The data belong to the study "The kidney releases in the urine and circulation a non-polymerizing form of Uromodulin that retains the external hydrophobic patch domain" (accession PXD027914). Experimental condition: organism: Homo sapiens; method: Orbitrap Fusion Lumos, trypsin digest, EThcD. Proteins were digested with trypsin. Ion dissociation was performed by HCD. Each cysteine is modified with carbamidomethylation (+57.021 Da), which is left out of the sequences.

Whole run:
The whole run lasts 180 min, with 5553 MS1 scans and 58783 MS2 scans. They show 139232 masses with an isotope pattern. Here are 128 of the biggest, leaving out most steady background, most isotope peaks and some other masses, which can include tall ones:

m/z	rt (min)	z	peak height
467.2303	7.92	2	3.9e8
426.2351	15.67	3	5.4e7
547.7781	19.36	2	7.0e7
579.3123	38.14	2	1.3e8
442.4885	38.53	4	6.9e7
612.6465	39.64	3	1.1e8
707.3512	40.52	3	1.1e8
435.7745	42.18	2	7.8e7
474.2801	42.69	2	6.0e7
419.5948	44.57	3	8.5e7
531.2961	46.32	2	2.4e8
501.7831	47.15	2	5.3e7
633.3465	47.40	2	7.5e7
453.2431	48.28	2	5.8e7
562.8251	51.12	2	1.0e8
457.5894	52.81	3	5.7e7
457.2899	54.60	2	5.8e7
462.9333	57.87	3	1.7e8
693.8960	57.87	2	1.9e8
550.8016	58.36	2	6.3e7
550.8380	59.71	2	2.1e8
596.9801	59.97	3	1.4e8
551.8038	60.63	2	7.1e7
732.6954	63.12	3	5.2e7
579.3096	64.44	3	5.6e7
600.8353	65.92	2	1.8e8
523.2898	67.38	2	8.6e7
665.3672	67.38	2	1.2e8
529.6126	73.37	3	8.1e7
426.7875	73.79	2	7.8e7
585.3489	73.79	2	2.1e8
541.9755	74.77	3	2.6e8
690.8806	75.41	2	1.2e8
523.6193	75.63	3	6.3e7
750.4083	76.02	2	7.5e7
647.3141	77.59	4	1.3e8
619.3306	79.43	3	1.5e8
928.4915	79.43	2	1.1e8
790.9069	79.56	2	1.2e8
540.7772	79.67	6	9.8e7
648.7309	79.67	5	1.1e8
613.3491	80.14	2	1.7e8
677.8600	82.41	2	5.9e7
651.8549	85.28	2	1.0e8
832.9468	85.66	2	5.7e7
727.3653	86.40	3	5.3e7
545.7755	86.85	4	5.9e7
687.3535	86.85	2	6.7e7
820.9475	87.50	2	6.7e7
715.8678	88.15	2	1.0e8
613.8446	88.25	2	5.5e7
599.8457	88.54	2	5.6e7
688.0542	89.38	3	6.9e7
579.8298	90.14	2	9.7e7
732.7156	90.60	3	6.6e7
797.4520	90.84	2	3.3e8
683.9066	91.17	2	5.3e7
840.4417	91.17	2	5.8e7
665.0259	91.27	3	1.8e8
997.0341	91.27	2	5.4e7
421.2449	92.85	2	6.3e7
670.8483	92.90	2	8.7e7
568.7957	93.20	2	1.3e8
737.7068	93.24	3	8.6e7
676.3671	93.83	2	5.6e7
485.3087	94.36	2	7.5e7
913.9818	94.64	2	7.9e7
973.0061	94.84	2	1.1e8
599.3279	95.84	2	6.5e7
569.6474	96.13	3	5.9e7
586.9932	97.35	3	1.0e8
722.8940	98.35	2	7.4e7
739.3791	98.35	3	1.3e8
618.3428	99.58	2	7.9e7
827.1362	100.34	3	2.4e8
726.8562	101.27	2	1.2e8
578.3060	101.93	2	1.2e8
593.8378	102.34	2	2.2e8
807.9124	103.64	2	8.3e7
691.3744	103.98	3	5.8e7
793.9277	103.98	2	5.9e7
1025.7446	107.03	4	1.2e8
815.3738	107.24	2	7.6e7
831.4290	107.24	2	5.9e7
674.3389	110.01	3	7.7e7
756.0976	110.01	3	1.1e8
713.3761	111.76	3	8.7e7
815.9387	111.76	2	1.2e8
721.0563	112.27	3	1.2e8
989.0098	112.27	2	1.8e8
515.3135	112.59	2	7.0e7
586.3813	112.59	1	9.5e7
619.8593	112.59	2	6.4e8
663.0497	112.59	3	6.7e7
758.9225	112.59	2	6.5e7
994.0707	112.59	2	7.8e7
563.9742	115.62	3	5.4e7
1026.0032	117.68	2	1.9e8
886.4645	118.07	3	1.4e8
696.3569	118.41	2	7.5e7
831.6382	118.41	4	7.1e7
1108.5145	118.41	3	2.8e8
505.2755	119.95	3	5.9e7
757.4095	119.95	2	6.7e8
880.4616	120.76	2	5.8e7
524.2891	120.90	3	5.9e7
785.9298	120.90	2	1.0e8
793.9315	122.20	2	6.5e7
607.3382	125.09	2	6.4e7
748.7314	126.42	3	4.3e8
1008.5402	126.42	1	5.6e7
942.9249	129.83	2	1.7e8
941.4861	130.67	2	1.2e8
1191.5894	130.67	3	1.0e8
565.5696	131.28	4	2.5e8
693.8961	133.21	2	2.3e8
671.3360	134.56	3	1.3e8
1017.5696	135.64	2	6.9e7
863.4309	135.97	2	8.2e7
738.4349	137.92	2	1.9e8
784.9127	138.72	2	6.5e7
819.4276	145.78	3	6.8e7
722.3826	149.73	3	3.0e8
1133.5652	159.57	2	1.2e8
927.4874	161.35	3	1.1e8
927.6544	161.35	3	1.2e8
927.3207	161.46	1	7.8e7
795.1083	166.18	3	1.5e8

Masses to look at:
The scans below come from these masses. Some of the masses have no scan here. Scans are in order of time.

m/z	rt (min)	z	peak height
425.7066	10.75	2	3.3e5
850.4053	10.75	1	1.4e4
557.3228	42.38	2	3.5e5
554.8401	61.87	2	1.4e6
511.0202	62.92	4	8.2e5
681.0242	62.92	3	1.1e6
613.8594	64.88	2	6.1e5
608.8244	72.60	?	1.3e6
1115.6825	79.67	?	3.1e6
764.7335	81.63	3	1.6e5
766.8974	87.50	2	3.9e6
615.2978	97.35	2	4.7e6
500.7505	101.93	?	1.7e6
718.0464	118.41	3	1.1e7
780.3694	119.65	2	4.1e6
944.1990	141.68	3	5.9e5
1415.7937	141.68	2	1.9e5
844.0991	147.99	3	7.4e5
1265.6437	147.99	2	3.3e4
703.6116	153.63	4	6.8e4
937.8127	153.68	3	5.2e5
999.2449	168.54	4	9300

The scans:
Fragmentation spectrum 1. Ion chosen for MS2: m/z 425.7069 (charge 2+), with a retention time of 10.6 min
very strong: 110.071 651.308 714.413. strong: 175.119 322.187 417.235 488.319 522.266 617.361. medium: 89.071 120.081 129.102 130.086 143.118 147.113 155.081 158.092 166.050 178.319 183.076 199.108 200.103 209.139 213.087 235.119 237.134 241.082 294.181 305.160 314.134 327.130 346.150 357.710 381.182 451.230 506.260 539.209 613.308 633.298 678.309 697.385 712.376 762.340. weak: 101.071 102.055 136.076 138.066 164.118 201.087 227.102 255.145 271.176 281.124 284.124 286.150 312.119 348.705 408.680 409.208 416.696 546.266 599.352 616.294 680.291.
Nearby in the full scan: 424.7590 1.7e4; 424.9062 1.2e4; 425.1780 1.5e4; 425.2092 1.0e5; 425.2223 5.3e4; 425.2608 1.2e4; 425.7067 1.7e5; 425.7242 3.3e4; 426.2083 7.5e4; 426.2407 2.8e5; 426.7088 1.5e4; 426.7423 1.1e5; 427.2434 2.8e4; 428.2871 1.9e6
Peptide: AQEAEFR (95%)
Interpreted peaks:
175.119 y1
322.187 y2
451.230 y3
522.266 y4
651.308 y5
200.103 b2
158.092 y1-NH3
305.160 y2-NH3
633.298 y5-H2O
762.340 y6-NH3
381.182 y6-H2O++
183.076 b2-NH3
312.119 b3-NH3
101.071 imm Q
102.055 imm E
120.081 imm F

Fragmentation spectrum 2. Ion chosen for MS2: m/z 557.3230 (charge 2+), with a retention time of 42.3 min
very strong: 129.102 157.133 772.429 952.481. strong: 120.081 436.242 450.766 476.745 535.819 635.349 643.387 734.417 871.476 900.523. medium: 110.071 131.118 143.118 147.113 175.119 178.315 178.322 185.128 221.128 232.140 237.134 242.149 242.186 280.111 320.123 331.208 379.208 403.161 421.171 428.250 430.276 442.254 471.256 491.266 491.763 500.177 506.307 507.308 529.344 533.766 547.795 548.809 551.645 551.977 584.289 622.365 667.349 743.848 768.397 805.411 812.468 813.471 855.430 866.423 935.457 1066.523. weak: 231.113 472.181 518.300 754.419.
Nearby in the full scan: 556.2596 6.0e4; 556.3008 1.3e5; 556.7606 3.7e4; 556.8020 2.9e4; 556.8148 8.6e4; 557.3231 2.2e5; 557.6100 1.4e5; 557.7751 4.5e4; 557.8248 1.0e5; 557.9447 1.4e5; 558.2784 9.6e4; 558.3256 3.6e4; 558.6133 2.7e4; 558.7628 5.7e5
Peptide: IQHVEAFLR isolated at M+1 (90%)
Interpreted peaks:
175.119 y1
506.307 y4
635.349 y5
734.417 y6
871.476 y7
436.242 y7++
242.149 b2
379.208 b3
491.266 y8-H2O++
491.763 y8-NH3++
110.071 imm H
120.081 imm F
507.308 y4 13C

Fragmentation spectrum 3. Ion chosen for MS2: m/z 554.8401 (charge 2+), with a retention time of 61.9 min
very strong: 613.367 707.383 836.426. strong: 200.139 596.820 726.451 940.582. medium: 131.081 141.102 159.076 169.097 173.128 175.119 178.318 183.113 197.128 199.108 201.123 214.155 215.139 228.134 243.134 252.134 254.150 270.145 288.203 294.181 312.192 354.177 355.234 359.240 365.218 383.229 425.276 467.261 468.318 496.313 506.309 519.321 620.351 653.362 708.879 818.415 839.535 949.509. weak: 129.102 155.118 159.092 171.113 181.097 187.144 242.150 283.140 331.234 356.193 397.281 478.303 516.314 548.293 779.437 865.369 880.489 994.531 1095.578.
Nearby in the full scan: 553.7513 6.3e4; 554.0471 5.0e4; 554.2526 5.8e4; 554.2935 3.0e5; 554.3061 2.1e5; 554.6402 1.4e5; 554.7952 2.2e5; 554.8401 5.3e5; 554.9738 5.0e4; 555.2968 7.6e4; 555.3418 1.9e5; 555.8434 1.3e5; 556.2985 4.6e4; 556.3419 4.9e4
Peptide: APTLLPGQALK (99%)
Interpreted peaks:
331.234 y3
516.314 y5
613.367 y6
726.451 y7
839.535 y8
940.582 y9
519.321 y10++
169.097 b2
270.145 b3
383.229 b4
496.313 b5
129.102 y1-H2O
252.134 b3-H2O
365.218 b4-H2O
478.303 b5-H2O
141.102 a2
242.150 a3
355.234 a4
468.318 a5
283.140 int PGQ
294.181 int PTL-H2O
312.192 int PTL
354.177 int PGQA
425.276 int PTLL
467.261 int PGQAL
Probably co-isolated: ASLESNFALR [z=2] - b2 159.076, y1 175.119, y2 288.203, y3 359.240, y4 506.309, y5 620.351, y6 707.383, y7 836.426, y8 949.509

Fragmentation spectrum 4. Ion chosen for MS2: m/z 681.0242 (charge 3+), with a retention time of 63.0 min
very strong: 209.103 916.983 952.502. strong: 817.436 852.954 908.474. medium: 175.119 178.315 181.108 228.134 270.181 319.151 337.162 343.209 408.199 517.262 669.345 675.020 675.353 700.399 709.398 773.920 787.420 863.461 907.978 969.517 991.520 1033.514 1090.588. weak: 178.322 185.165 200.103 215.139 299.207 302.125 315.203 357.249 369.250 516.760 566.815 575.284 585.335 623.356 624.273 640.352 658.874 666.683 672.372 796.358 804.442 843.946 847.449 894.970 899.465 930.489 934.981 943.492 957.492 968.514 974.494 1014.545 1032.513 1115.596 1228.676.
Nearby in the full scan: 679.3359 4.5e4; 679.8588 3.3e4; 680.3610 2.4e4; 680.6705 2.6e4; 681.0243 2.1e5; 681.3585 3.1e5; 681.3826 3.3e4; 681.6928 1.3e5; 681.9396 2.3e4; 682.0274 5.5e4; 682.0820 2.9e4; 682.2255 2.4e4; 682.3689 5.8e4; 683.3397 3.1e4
Peptide: HAQASETALTNLFTGRPAR (99%)
Interpreted peaks:
175.119 y1
343.209 y3
804.442 y7
566.815 y10++
623.356 y11++
658.874 y12++
709.398 y13++
773.920 y14++
817.436 y15++
852.954 y16++
916.983 y17++
952.502 y18++
209.103 b2
337.162 b3
408.199 b4
624.273 b6
796.358 b8
640.352 y6-NH3
787.420 y7-NH3
1014.545 y9-NH3
1115.596 y10-NH3
1228.676 y11-NH3
700.399 y13-H2O++
843.946 y16-H2O++
907.978 y17-H2O++
908.474 y17-NH3++
943.492 y18-H2O++
319.151 b3-H2O
181.108 a2
675.020 precursor-H2O+++
675.353 precursor-NH3+++
200.103 int AQ
215.139 int LT
228.134 int NL
Probably co-isolated: GVIVQYGGQTPLK [z=2] - b3 270.181, y3 357.249, b4 369.250, y8 863.461, y9 991.520, y10 1090.588

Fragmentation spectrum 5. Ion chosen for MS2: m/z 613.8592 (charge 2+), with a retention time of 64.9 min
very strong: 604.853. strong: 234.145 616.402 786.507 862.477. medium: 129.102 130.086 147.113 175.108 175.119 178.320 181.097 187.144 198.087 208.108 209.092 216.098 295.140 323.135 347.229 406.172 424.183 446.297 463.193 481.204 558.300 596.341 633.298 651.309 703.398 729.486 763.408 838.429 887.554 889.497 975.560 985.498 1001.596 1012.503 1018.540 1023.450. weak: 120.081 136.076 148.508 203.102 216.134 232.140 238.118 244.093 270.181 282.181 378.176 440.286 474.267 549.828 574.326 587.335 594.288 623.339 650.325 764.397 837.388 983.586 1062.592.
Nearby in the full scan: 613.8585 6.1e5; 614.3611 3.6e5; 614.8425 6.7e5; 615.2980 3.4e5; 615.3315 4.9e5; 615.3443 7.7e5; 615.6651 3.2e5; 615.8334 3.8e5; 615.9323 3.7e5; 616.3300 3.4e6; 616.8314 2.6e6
Peptide: QPGGTGLGLVISK (99%)
Interpreted peaks:
147.113 y1
234.145 y2
347.229 y3
446.297 y4
616.402 y6
729.486 y7
786.507 y8
887.554 y9
1001.596 y11
549.828 y12++
129.102 y1-H2O
130.086 y1-NH3
216.134 y2-H2O
983.586 y11-H2O
208.108 b2-H2O
209.092 b2-NH3
323.135 b4-NH3
424.183 b5-NH3
481.204 b6-NH3
594.288 b7-NH3
650.325 b8-H2O
651.309 b8-NH3
763.408 b9-H2O
764.397 b9-NH3
862.477 b10-H2O
975.560 b11-H2O
1062.592 b12-H2O
604.853 precursor-H2O++
198.087 int GGT-H2O
216.098 int GGT
270.181 int GLV

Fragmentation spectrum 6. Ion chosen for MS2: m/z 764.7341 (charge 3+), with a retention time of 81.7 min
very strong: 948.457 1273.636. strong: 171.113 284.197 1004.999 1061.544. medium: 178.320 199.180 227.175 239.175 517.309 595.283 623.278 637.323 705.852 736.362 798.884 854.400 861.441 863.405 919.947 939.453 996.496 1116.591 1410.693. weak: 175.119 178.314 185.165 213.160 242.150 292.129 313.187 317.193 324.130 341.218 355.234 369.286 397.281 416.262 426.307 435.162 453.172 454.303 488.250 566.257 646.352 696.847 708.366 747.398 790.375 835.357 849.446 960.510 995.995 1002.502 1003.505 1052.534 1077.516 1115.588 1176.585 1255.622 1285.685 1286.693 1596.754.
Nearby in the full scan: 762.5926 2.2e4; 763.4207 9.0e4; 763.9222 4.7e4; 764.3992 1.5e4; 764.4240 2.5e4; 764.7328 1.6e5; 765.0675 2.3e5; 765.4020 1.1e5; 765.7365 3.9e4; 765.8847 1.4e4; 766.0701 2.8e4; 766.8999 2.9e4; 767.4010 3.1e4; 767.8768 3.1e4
Peptide: AVLLGLEGEHPDTVNTETVAAR (99%)
Interpreted peaks:
175.119 y1
317.193 y3
416.262 y4
517.309 y5
646.352 y6
747.398 y7
861.441 y8
960.510 y9
1176.585 y11
1273.636 y12
637.323 y12++
1410.693 y13
705.852 y13++
1596.754 y15
798.884 y15++
863.405 y16++
919.947 y17++
948.457 y18++
1004.999 y19++
171.113 b2
284.197 b3
397.281 b4
454.303 b5
1255.622 y12-H2O
696.847 y13-H2O++
790.375 y15-NH3++
854.400 y16-H2O++
939.453 y18-H2O++
995.995 y19-H2O++
996.496 y19-NH3++
1052.534 y20-H2O++
369.286 a4
426.307 a5
185.165 int VL-CO
199.180 int LL-CO
213.160 int VL
227.175 int LL
242.150 int VAA
324.130 int GEH
453.172 int EGEH

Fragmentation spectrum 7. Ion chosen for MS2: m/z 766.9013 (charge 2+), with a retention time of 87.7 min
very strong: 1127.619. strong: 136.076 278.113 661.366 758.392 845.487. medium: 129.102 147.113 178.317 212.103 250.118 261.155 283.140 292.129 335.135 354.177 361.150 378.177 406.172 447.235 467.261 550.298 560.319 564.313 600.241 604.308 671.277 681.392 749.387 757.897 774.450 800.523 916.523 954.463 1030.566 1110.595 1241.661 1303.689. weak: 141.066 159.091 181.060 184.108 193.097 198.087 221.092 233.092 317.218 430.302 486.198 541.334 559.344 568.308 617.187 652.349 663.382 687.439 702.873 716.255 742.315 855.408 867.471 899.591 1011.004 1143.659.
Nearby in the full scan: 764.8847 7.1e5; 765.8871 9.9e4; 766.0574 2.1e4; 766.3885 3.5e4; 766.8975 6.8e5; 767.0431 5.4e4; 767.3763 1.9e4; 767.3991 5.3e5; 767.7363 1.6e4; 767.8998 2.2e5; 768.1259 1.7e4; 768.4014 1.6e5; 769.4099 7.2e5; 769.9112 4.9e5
Peptide: AGYNPNAAITLWNK (90%)
Interpreted peaks:
147.113 y1
261.155 y2
447.235 y3
560.319 y4
661.366 y5
774.450 y6
845.487 y7
916.523 y8
1030.566 y9
1127.619 y10
564.313 y10++
1241.661 y11
702.873 y12++
292.129 b3
406.172 b4
129.102 y1-H2O
1110.595 y10-NH3
486.198 b5-NH3
600.241 b6-NH3
671.277 b7-NH3
742.315 b8-NH3
378.177 a4
757.897 precursor-H2O++
184.108 int NP-CO
193.097 int GY-CO
212.103 int NP
221.092 int GY
250.118 int YN-CO
278.113 int YN
283.140 int PNA
335.135 int GYN
354.177 int PNAA
467.261 int PNAAI
568.308 int PNAAIT
136.076 imm Y
159.091 imm W
758.392 precursor-H2O++ 13C

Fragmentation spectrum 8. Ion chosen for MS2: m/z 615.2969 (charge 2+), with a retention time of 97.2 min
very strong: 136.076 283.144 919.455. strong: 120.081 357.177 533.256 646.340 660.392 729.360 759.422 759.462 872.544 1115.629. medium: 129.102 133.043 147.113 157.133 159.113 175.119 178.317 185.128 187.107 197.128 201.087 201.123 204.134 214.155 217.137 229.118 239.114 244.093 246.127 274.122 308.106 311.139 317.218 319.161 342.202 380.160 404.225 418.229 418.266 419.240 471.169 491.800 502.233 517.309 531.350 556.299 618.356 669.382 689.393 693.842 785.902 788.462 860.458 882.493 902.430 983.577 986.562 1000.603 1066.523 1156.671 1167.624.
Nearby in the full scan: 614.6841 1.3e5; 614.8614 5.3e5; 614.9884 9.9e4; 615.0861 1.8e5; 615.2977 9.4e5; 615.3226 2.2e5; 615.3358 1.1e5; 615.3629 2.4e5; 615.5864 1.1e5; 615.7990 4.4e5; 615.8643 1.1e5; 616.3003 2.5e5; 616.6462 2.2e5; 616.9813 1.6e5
Peptide: YFCLLDVDGK (99%)
Interpreted peaks:
147.113 y1
204.134 y2
319.161 y3
418.229 y4
533.256 y5
646.340 y6
759.422 y7
919.455 y8
1066.523 y9
311.139 b2
471.169 b3
129.102 y1-H2O
187.107 y2-NH3
902.430 y8-NH3
283.144 a2
246.127 int CL-CO
274.122 int CL
308.106 int FC
342.202 int LLD
502.233 int CLLD
120.081 imm F
133.043 imm C(cam)
136.076 imm Y
Probably co-isolated: IDQLVELTGLK [z=2] - b2 229.118, y3 317.218, b3 357.177, y4 418.266, y5 531.350, y6 660.392, y7 759.462, y8 872.544, y9 1000.603, y10 1115.629

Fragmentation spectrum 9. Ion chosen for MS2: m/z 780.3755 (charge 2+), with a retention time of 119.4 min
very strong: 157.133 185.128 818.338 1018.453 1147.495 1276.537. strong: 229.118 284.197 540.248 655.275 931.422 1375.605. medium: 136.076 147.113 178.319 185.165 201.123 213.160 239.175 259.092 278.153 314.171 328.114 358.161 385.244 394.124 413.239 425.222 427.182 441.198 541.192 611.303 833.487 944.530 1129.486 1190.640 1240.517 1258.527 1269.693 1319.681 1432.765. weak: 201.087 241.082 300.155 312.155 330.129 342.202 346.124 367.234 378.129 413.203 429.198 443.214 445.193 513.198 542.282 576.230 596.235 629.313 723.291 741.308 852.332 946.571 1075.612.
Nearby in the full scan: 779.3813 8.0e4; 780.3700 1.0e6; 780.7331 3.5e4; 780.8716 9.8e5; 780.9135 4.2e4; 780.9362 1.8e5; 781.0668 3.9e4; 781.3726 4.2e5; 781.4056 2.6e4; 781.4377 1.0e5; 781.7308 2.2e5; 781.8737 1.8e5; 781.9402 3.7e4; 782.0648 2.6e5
Peptide: ALVEESIYDDFMK (90%)
Interpreted peaks:
147.113 y1
278.153 y2
425.222 y3
540.248 y4
655.275 y5
818.338 y6
931.422 y7
1018.453 y8
1147.495 y9
1276.537 y10
1375.605 y11
185.128 b2
284.197 b3
413.239 b4
542.282 b5
629.313 b6
1129.486 y9-H2O
1258.527 y10-H2O
611.303 b6-H2O
157.133 a2
385.244 a4
185.165 int LV-CO
201.123 int SI
213.160 int LV
229.118 int VE
241.082 int EE-H2O
259.092 int EE
328.114 int EES-H2O
342.202 int LVE
346.124 int EES
358.161 int VEE
378.129 int DDF
394.124 int YDD
445.193 int VEES
541.192 int YDDF
136.076 imm Y

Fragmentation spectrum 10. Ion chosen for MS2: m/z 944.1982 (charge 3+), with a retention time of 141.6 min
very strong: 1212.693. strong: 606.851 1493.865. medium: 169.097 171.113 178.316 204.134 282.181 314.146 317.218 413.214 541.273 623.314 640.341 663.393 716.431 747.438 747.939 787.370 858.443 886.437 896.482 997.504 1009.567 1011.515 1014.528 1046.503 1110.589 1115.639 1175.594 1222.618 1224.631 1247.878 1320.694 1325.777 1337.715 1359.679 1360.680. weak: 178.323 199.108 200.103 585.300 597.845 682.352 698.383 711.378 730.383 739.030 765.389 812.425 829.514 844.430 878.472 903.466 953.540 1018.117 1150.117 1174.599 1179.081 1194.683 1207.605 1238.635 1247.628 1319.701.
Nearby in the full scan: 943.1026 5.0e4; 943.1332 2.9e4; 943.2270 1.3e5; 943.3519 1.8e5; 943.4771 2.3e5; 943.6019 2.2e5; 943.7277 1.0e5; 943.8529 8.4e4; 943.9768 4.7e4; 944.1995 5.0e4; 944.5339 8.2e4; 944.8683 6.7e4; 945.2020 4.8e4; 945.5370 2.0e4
Peptide: AQNVQVATGQLGGLPALPGTQLNATIIGK (99%)
Interpreted peaks:
204.134 y2
317.218 y3
716.431 y7
829.514 y8
1115.639 y11
1212.693 y12
606.851 y12++
1325.777 y13
663.393 y13++
1493.865 y15
747.438 y15++
200.103 b2
314.146 b3
413.214 b4
541.273 b5
640.341 b6
711.378 b7
812.425 b8
997.504 b10
1110.589 b11
1224.631 b13
1337.715 b14
1194.683 y12-H2O
597.845 y12-H2O++
623.314 b6-NH3
1207.605 b13-NH3
1319.701 b14-H2O
1320.694 b14-NH3
169.097 int PA
171.113 int VA
282.181 int LPA
747.939 y15++ 13C

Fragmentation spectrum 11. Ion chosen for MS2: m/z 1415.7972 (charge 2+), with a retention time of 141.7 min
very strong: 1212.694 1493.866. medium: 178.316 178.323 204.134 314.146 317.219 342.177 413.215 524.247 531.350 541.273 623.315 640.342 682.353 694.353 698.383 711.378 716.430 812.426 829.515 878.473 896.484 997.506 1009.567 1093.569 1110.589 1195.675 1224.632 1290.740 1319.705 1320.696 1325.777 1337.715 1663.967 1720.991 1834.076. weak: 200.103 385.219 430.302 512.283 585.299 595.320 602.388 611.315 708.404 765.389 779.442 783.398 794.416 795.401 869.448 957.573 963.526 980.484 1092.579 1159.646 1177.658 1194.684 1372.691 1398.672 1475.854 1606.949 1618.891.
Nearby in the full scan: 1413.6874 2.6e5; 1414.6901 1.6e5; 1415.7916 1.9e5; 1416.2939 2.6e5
The same neutral mass as scan 10, at another charge and at about the same time. Recurring here: scan 10's b14, y2, y3, y7, y8, y12, y13 and y15.
Peptide: AQNVQVATGQLGGLPALPGTQLNATIIGK (99%)
Interpreted peaks:
204.134 y2
317.219 y3
430.302 y4
531.350 y5
602.388 y6
716.430 y7
829.515 y8
957.573 y9
1212.694 y12
1325.777 y13
1493.866 y15
1606.949 y16
1663.967 y17
1720.991 y18
1834.076 y19
200.103 b2
314.146 b3
413.215 b4
541.273 b5
640.342 b6
711.378 b7
812.426 b8
869.448 b9
997.506 b10
1110.589 b11
1224.632 b13
1337.715 b14
1618.891 b17
1194.684 y12-H2O
1195.675 y12-NH3
1475.854 y15-H2O
524.247 b5-NH3
623.315 b6-NH3
694.353 b7-NH3
794.416 b8-H2O
795.401 b8-NH3
980.484 b10-NH3
1092.579 b11-H2O
1093.569 b11-NH3
1319.705 b14-H2O
1320.696 b14-NH3
385.219 a4
342.177 int QNV
611.315 int PGTQLN

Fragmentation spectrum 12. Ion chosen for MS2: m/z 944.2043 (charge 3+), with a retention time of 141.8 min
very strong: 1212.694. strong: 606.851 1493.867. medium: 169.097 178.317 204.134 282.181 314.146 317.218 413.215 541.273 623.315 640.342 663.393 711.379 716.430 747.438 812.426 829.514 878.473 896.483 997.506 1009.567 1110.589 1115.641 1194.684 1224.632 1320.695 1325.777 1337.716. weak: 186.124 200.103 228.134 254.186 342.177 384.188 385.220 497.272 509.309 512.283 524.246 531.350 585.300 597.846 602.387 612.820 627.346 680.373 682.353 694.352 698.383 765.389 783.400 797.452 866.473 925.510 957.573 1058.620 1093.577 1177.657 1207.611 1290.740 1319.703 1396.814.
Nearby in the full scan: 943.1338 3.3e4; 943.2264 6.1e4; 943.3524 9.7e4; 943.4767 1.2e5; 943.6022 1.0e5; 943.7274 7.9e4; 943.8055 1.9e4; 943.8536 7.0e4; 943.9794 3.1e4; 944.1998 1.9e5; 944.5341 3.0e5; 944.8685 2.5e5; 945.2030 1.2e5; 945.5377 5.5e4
The same neutral mass as scan 11, at another charge and at about the same time. Recurring here: scan 11's y5, y6, y7, y8, y9, y12, y13 and y15.
Peptide: AQNVQVATGQLGGLPALPGTQLNATIIGK (90%)
Interpreted peaks:
204.134 y2
317.218 y3
531.350 y5
602.387 y6
716.430 y7
829.514 y8
957.573 y9
1058.620 y10
1115.641 y11
1212.694 y12
606.851 y12++
1325.777 y13
663.393 y13++
1396.814 y14
1493.867 y15
747.438 y15++
200.103 b2
314.146 b3
413.215 b4
541.273 b5
640.342 b6
711.379 b7
812.426 b8
997.506 b10
1110.589 b11
1224.632 b13
1337.716 b14
186.124 y2-H2O
1194.684 y12-H2O
597.846 y12-H2O++
524.246 b5-NH3
623.315 b6-NH3
694.352 b7-NH3
1207.611 b13-NH3
1319.703 b14-H2O
1320.695 b14-NH3
385.220 a4
169.097 int PA
228.134 int VQ
282.181 int LPA
342.177 int QNV
384.188 int PGTQ
497.272 int PGTQL

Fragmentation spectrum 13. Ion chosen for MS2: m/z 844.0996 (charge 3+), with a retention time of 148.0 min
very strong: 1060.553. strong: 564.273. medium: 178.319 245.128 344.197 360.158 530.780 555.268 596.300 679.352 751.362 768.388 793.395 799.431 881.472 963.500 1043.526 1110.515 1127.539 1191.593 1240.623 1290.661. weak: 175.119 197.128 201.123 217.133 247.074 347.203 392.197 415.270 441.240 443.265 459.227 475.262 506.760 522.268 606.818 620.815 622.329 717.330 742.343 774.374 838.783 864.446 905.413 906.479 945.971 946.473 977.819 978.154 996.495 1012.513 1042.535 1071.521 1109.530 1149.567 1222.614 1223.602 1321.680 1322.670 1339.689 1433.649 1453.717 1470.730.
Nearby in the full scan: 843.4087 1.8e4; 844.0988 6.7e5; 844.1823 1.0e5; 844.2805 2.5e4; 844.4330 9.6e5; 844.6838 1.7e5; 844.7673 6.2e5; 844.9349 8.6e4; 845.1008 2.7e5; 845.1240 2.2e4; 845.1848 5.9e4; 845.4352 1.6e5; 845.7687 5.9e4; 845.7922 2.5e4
Peptide: QEKPDAVLMDIVMPGLNGFQATR (99%)
Interpreted peaks:
175.119 y1
347.203 y3
475.262 y4
622.329 y5
679.352 y6
793.395 y7
906.479 y8
963.500 y9
1060.553 y10
530.780 y10++
1191.593 y11
596.300 y11++
1290.661 y12
768.388 b7
881.472 b8
441.240 b8++
1012.513 b9
506.760 b9++
1127.539 b10
564.273 b10++
1240.623 b11
620.815 b11++
1339.689 b12
1470.730 b13
946.473 y9-NH3
1042.535 y10-H2O
1043.526 y10-NH3
522.268 y10-NH3++
751.362 b7-NH3
864.446 b8-NH3
1109.530 b10-H2O
1110.515 b10-NH3
555.268 b10-H2O++
1222.614 b11-H2O
1223.602 b11-NH3
1321.680 b12-H2O
1322.670 b12-NH3
1453.717 b13-NH3
945.971 b18-H2O++
247.074 int MD
360.158 int LMD
459.227 int VLMD

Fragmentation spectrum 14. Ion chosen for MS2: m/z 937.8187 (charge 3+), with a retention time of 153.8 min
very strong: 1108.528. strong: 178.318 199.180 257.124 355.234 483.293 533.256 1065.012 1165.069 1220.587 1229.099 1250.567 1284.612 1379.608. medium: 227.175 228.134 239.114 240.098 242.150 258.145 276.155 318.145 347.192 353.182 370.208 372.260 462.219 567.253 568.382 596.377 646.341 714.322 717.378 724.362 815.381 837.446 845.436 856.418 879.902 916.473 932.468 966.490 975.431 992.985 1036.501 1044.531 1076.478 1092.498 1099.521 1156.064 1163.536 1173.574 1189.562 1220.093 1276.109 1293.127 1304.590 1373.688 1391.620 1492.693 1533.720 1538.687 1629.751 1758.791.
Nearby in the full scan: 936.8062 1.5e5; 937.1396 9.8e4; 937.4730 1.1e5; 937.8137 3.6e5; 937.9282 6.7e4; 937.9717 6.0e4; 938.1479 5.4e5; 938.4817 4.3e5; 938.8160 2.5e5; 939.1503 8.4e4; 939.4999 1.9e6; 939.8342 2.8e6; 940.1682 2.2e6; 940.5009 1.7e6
Peptide: LLQQLSGSLLEHLESACSQALADAEK (90%)
Interpreted peaks:
276.155 y2
347.192 y3
462.219 y4
533.256 y5
646.341 y6
717.378 y7
845.436 y8
932.468 y9
1092.498 y10
1163.536 y11
1250.567 y12
1379.608 y13
1492.693 y14
1629.751 y15
815.381 y15++
1758.791 y16
879.902 y16++
992.985 y18++
1036.501 y19++
1065.012 y20++
1108.528 y21++
1165.069 y22++
1229.099 y23++
1293.127 y24++
227.175 b2
355.234 b3
483.293 b4
596.377 b5
258.145 y2-H2O
1099.521 y21-H2O++
1156.064 y22-H2O++
1220.093 y23-H2O++
1220.587 y23-NH3++
1284.612 y24-NH3++
199.180 a2
568.382 a5
242.150 int LQ
257.124 int QQ
370.208 int LQQ

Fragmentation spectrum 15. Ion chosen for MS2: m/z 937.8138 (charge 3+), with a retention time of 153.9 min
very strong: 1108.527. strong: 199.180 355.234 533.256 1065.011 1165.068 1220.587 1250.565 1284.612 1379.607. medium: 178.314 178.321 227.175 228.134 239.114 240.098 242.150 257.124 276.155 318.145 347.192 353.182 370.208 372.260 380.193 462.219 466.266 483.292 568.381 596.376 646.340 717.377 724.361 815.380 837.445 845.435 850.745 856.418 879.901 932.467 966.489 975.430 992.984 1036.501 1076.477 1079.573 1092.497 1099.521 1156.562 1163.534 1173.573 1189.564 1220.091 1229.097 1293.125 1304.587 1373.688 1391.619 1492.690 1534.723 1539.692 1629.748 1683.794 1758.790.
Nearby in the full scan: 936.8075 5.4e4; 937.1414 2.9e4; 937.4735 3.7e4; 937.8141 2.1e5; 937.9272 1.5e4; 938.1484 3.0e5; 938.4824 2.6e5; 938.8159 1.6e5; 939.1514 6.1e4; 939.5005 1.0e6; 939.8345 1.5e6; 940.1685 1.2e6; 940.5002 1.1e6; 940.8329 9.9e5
Same precursor as scan 14 and at about the same time. The peaks in common include that scan's y16++, y18++, y19++, y20++, y21++, y22++, y23++ and y24++.
Peptide: LLQQLSGSLLEHLESACSQALADAEK (99%)
Interpreted peaks:
276.155 y2
347.192 y3
462.219 y4
533.256 y5
646.340 y6
717.377 y7
845.435 y8
932.467 y9
1092.497 y10
1163.534 y11
1250.565 y12
1379.607 y13
1492.690 y14
1629.748 y15
815.380 y15++
1758.790 y16
879.901 y16++
992.984 y18++
1036.501 y19++
1065.011 y20++
1108.527 y21++
1165.068 y22++
1229.097 y23++
1293.125 y24++
227.175 b2
355.234 b3
483.292 b4
596.376 b5
1099.521 y21-H2O++
1156.562 y22-NH3++
1220.091 y23-H2O++
1220.587 y23-NH3++
1284.612 y24-NH3++
466.266 b4-NH3
199.180 a2
568.381 a5
242.150 int LQ
257.124 int QQ
370.208 int LQQ
380.193 int LEH

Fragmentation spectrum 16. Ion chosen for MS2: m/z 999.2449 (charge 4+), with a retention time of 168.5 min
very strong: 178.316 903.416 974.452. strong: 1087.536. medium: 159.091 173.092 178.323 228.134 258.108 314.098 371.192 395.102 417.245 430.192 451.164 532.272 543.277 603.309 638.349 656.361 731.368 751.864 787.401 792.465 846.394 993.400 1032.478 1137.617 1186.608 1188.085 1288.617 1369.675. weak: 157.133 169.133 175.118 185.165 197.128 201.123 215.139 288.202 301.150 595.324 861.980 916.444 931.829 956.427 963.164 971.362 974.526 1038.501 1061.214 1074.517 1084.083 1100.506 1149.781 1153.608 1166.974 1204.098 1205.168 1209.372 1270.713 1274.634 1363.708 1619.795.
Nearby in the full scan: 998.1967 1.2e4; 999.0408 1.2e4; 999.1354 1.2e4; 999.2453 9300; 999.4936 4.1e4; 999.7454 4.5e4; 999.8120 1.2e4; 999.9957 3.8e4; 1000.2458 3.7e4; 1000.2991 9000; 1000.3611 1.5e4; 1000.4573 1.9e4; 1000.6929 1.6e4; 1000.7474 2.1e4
Peptide: TAQEILMEDFQTLVSDTEKLLDDTAVLAGDQADELR (99%)
Interpreted peaks:
175.118 y1
288.202 y2
417.245 y3
532.272 y4
603.309 y5
731.368 y6
846.394 y7
903.416 y8
974.452 y9
1087.536 y10
1186.608 y11
1188.085 y22++
1274.634 y34+++
173.092 b2
301.150 b3
430.192 b4
543.277 b5
656.361 b6
787.401 b7
916.444 b8
1619.795 b14
638.349 b6-H2O
197.128 int TL-H2O
215.139 int TL
258.108 int QE
371.192 int QEI

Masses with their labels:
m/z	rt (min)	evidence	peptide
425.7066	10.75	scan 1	AQEAEFR
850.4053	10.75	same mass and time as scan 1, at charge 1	AQEAEFR
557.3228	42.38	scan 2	IQHVEAFLR isolated at M+1
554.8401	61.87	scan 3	APTLLPGQALK
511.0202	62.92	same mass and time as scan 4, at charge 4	HAQASETALTNLFTGRPAR
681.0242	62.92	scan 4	HAQASETALTNLFTGRPAR
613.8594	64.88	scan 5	QPGGTGLGLVISK
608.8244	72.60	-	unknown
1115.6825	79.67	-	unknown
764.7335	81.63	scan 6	AVLLGLEGEHPDTVNTETVAAR
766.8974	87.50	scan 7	AGYNPNAAITLWNK
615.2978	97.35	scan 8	YFCLLDVDGK
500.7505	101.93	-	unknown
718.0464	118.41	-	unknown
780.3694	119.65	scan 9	ALVEESIYDDFMK
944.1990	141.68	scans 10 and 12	AQNVQVATGQLGGLPALPGTQLNATIIGK
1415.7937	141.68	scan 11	AQNVQVATGQLGGLPALPGTQLNATIIGK
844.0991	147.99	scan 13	QEKPDAVLMDIVMPGLNGFQATR
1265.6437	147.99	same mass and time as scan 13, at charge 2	QEKPDAVLMDIVMPGLNGFQATR
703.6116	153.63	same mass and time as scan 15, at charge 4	LLQQLSGSLLEHLESACSQALADAEK
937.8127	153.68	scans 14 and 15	LLQQLSGSLLEHLESACSQALADAEK
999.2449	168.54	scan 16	TAQEILMEDFQTLVSDTEKLLDDTAVLAGDQADELR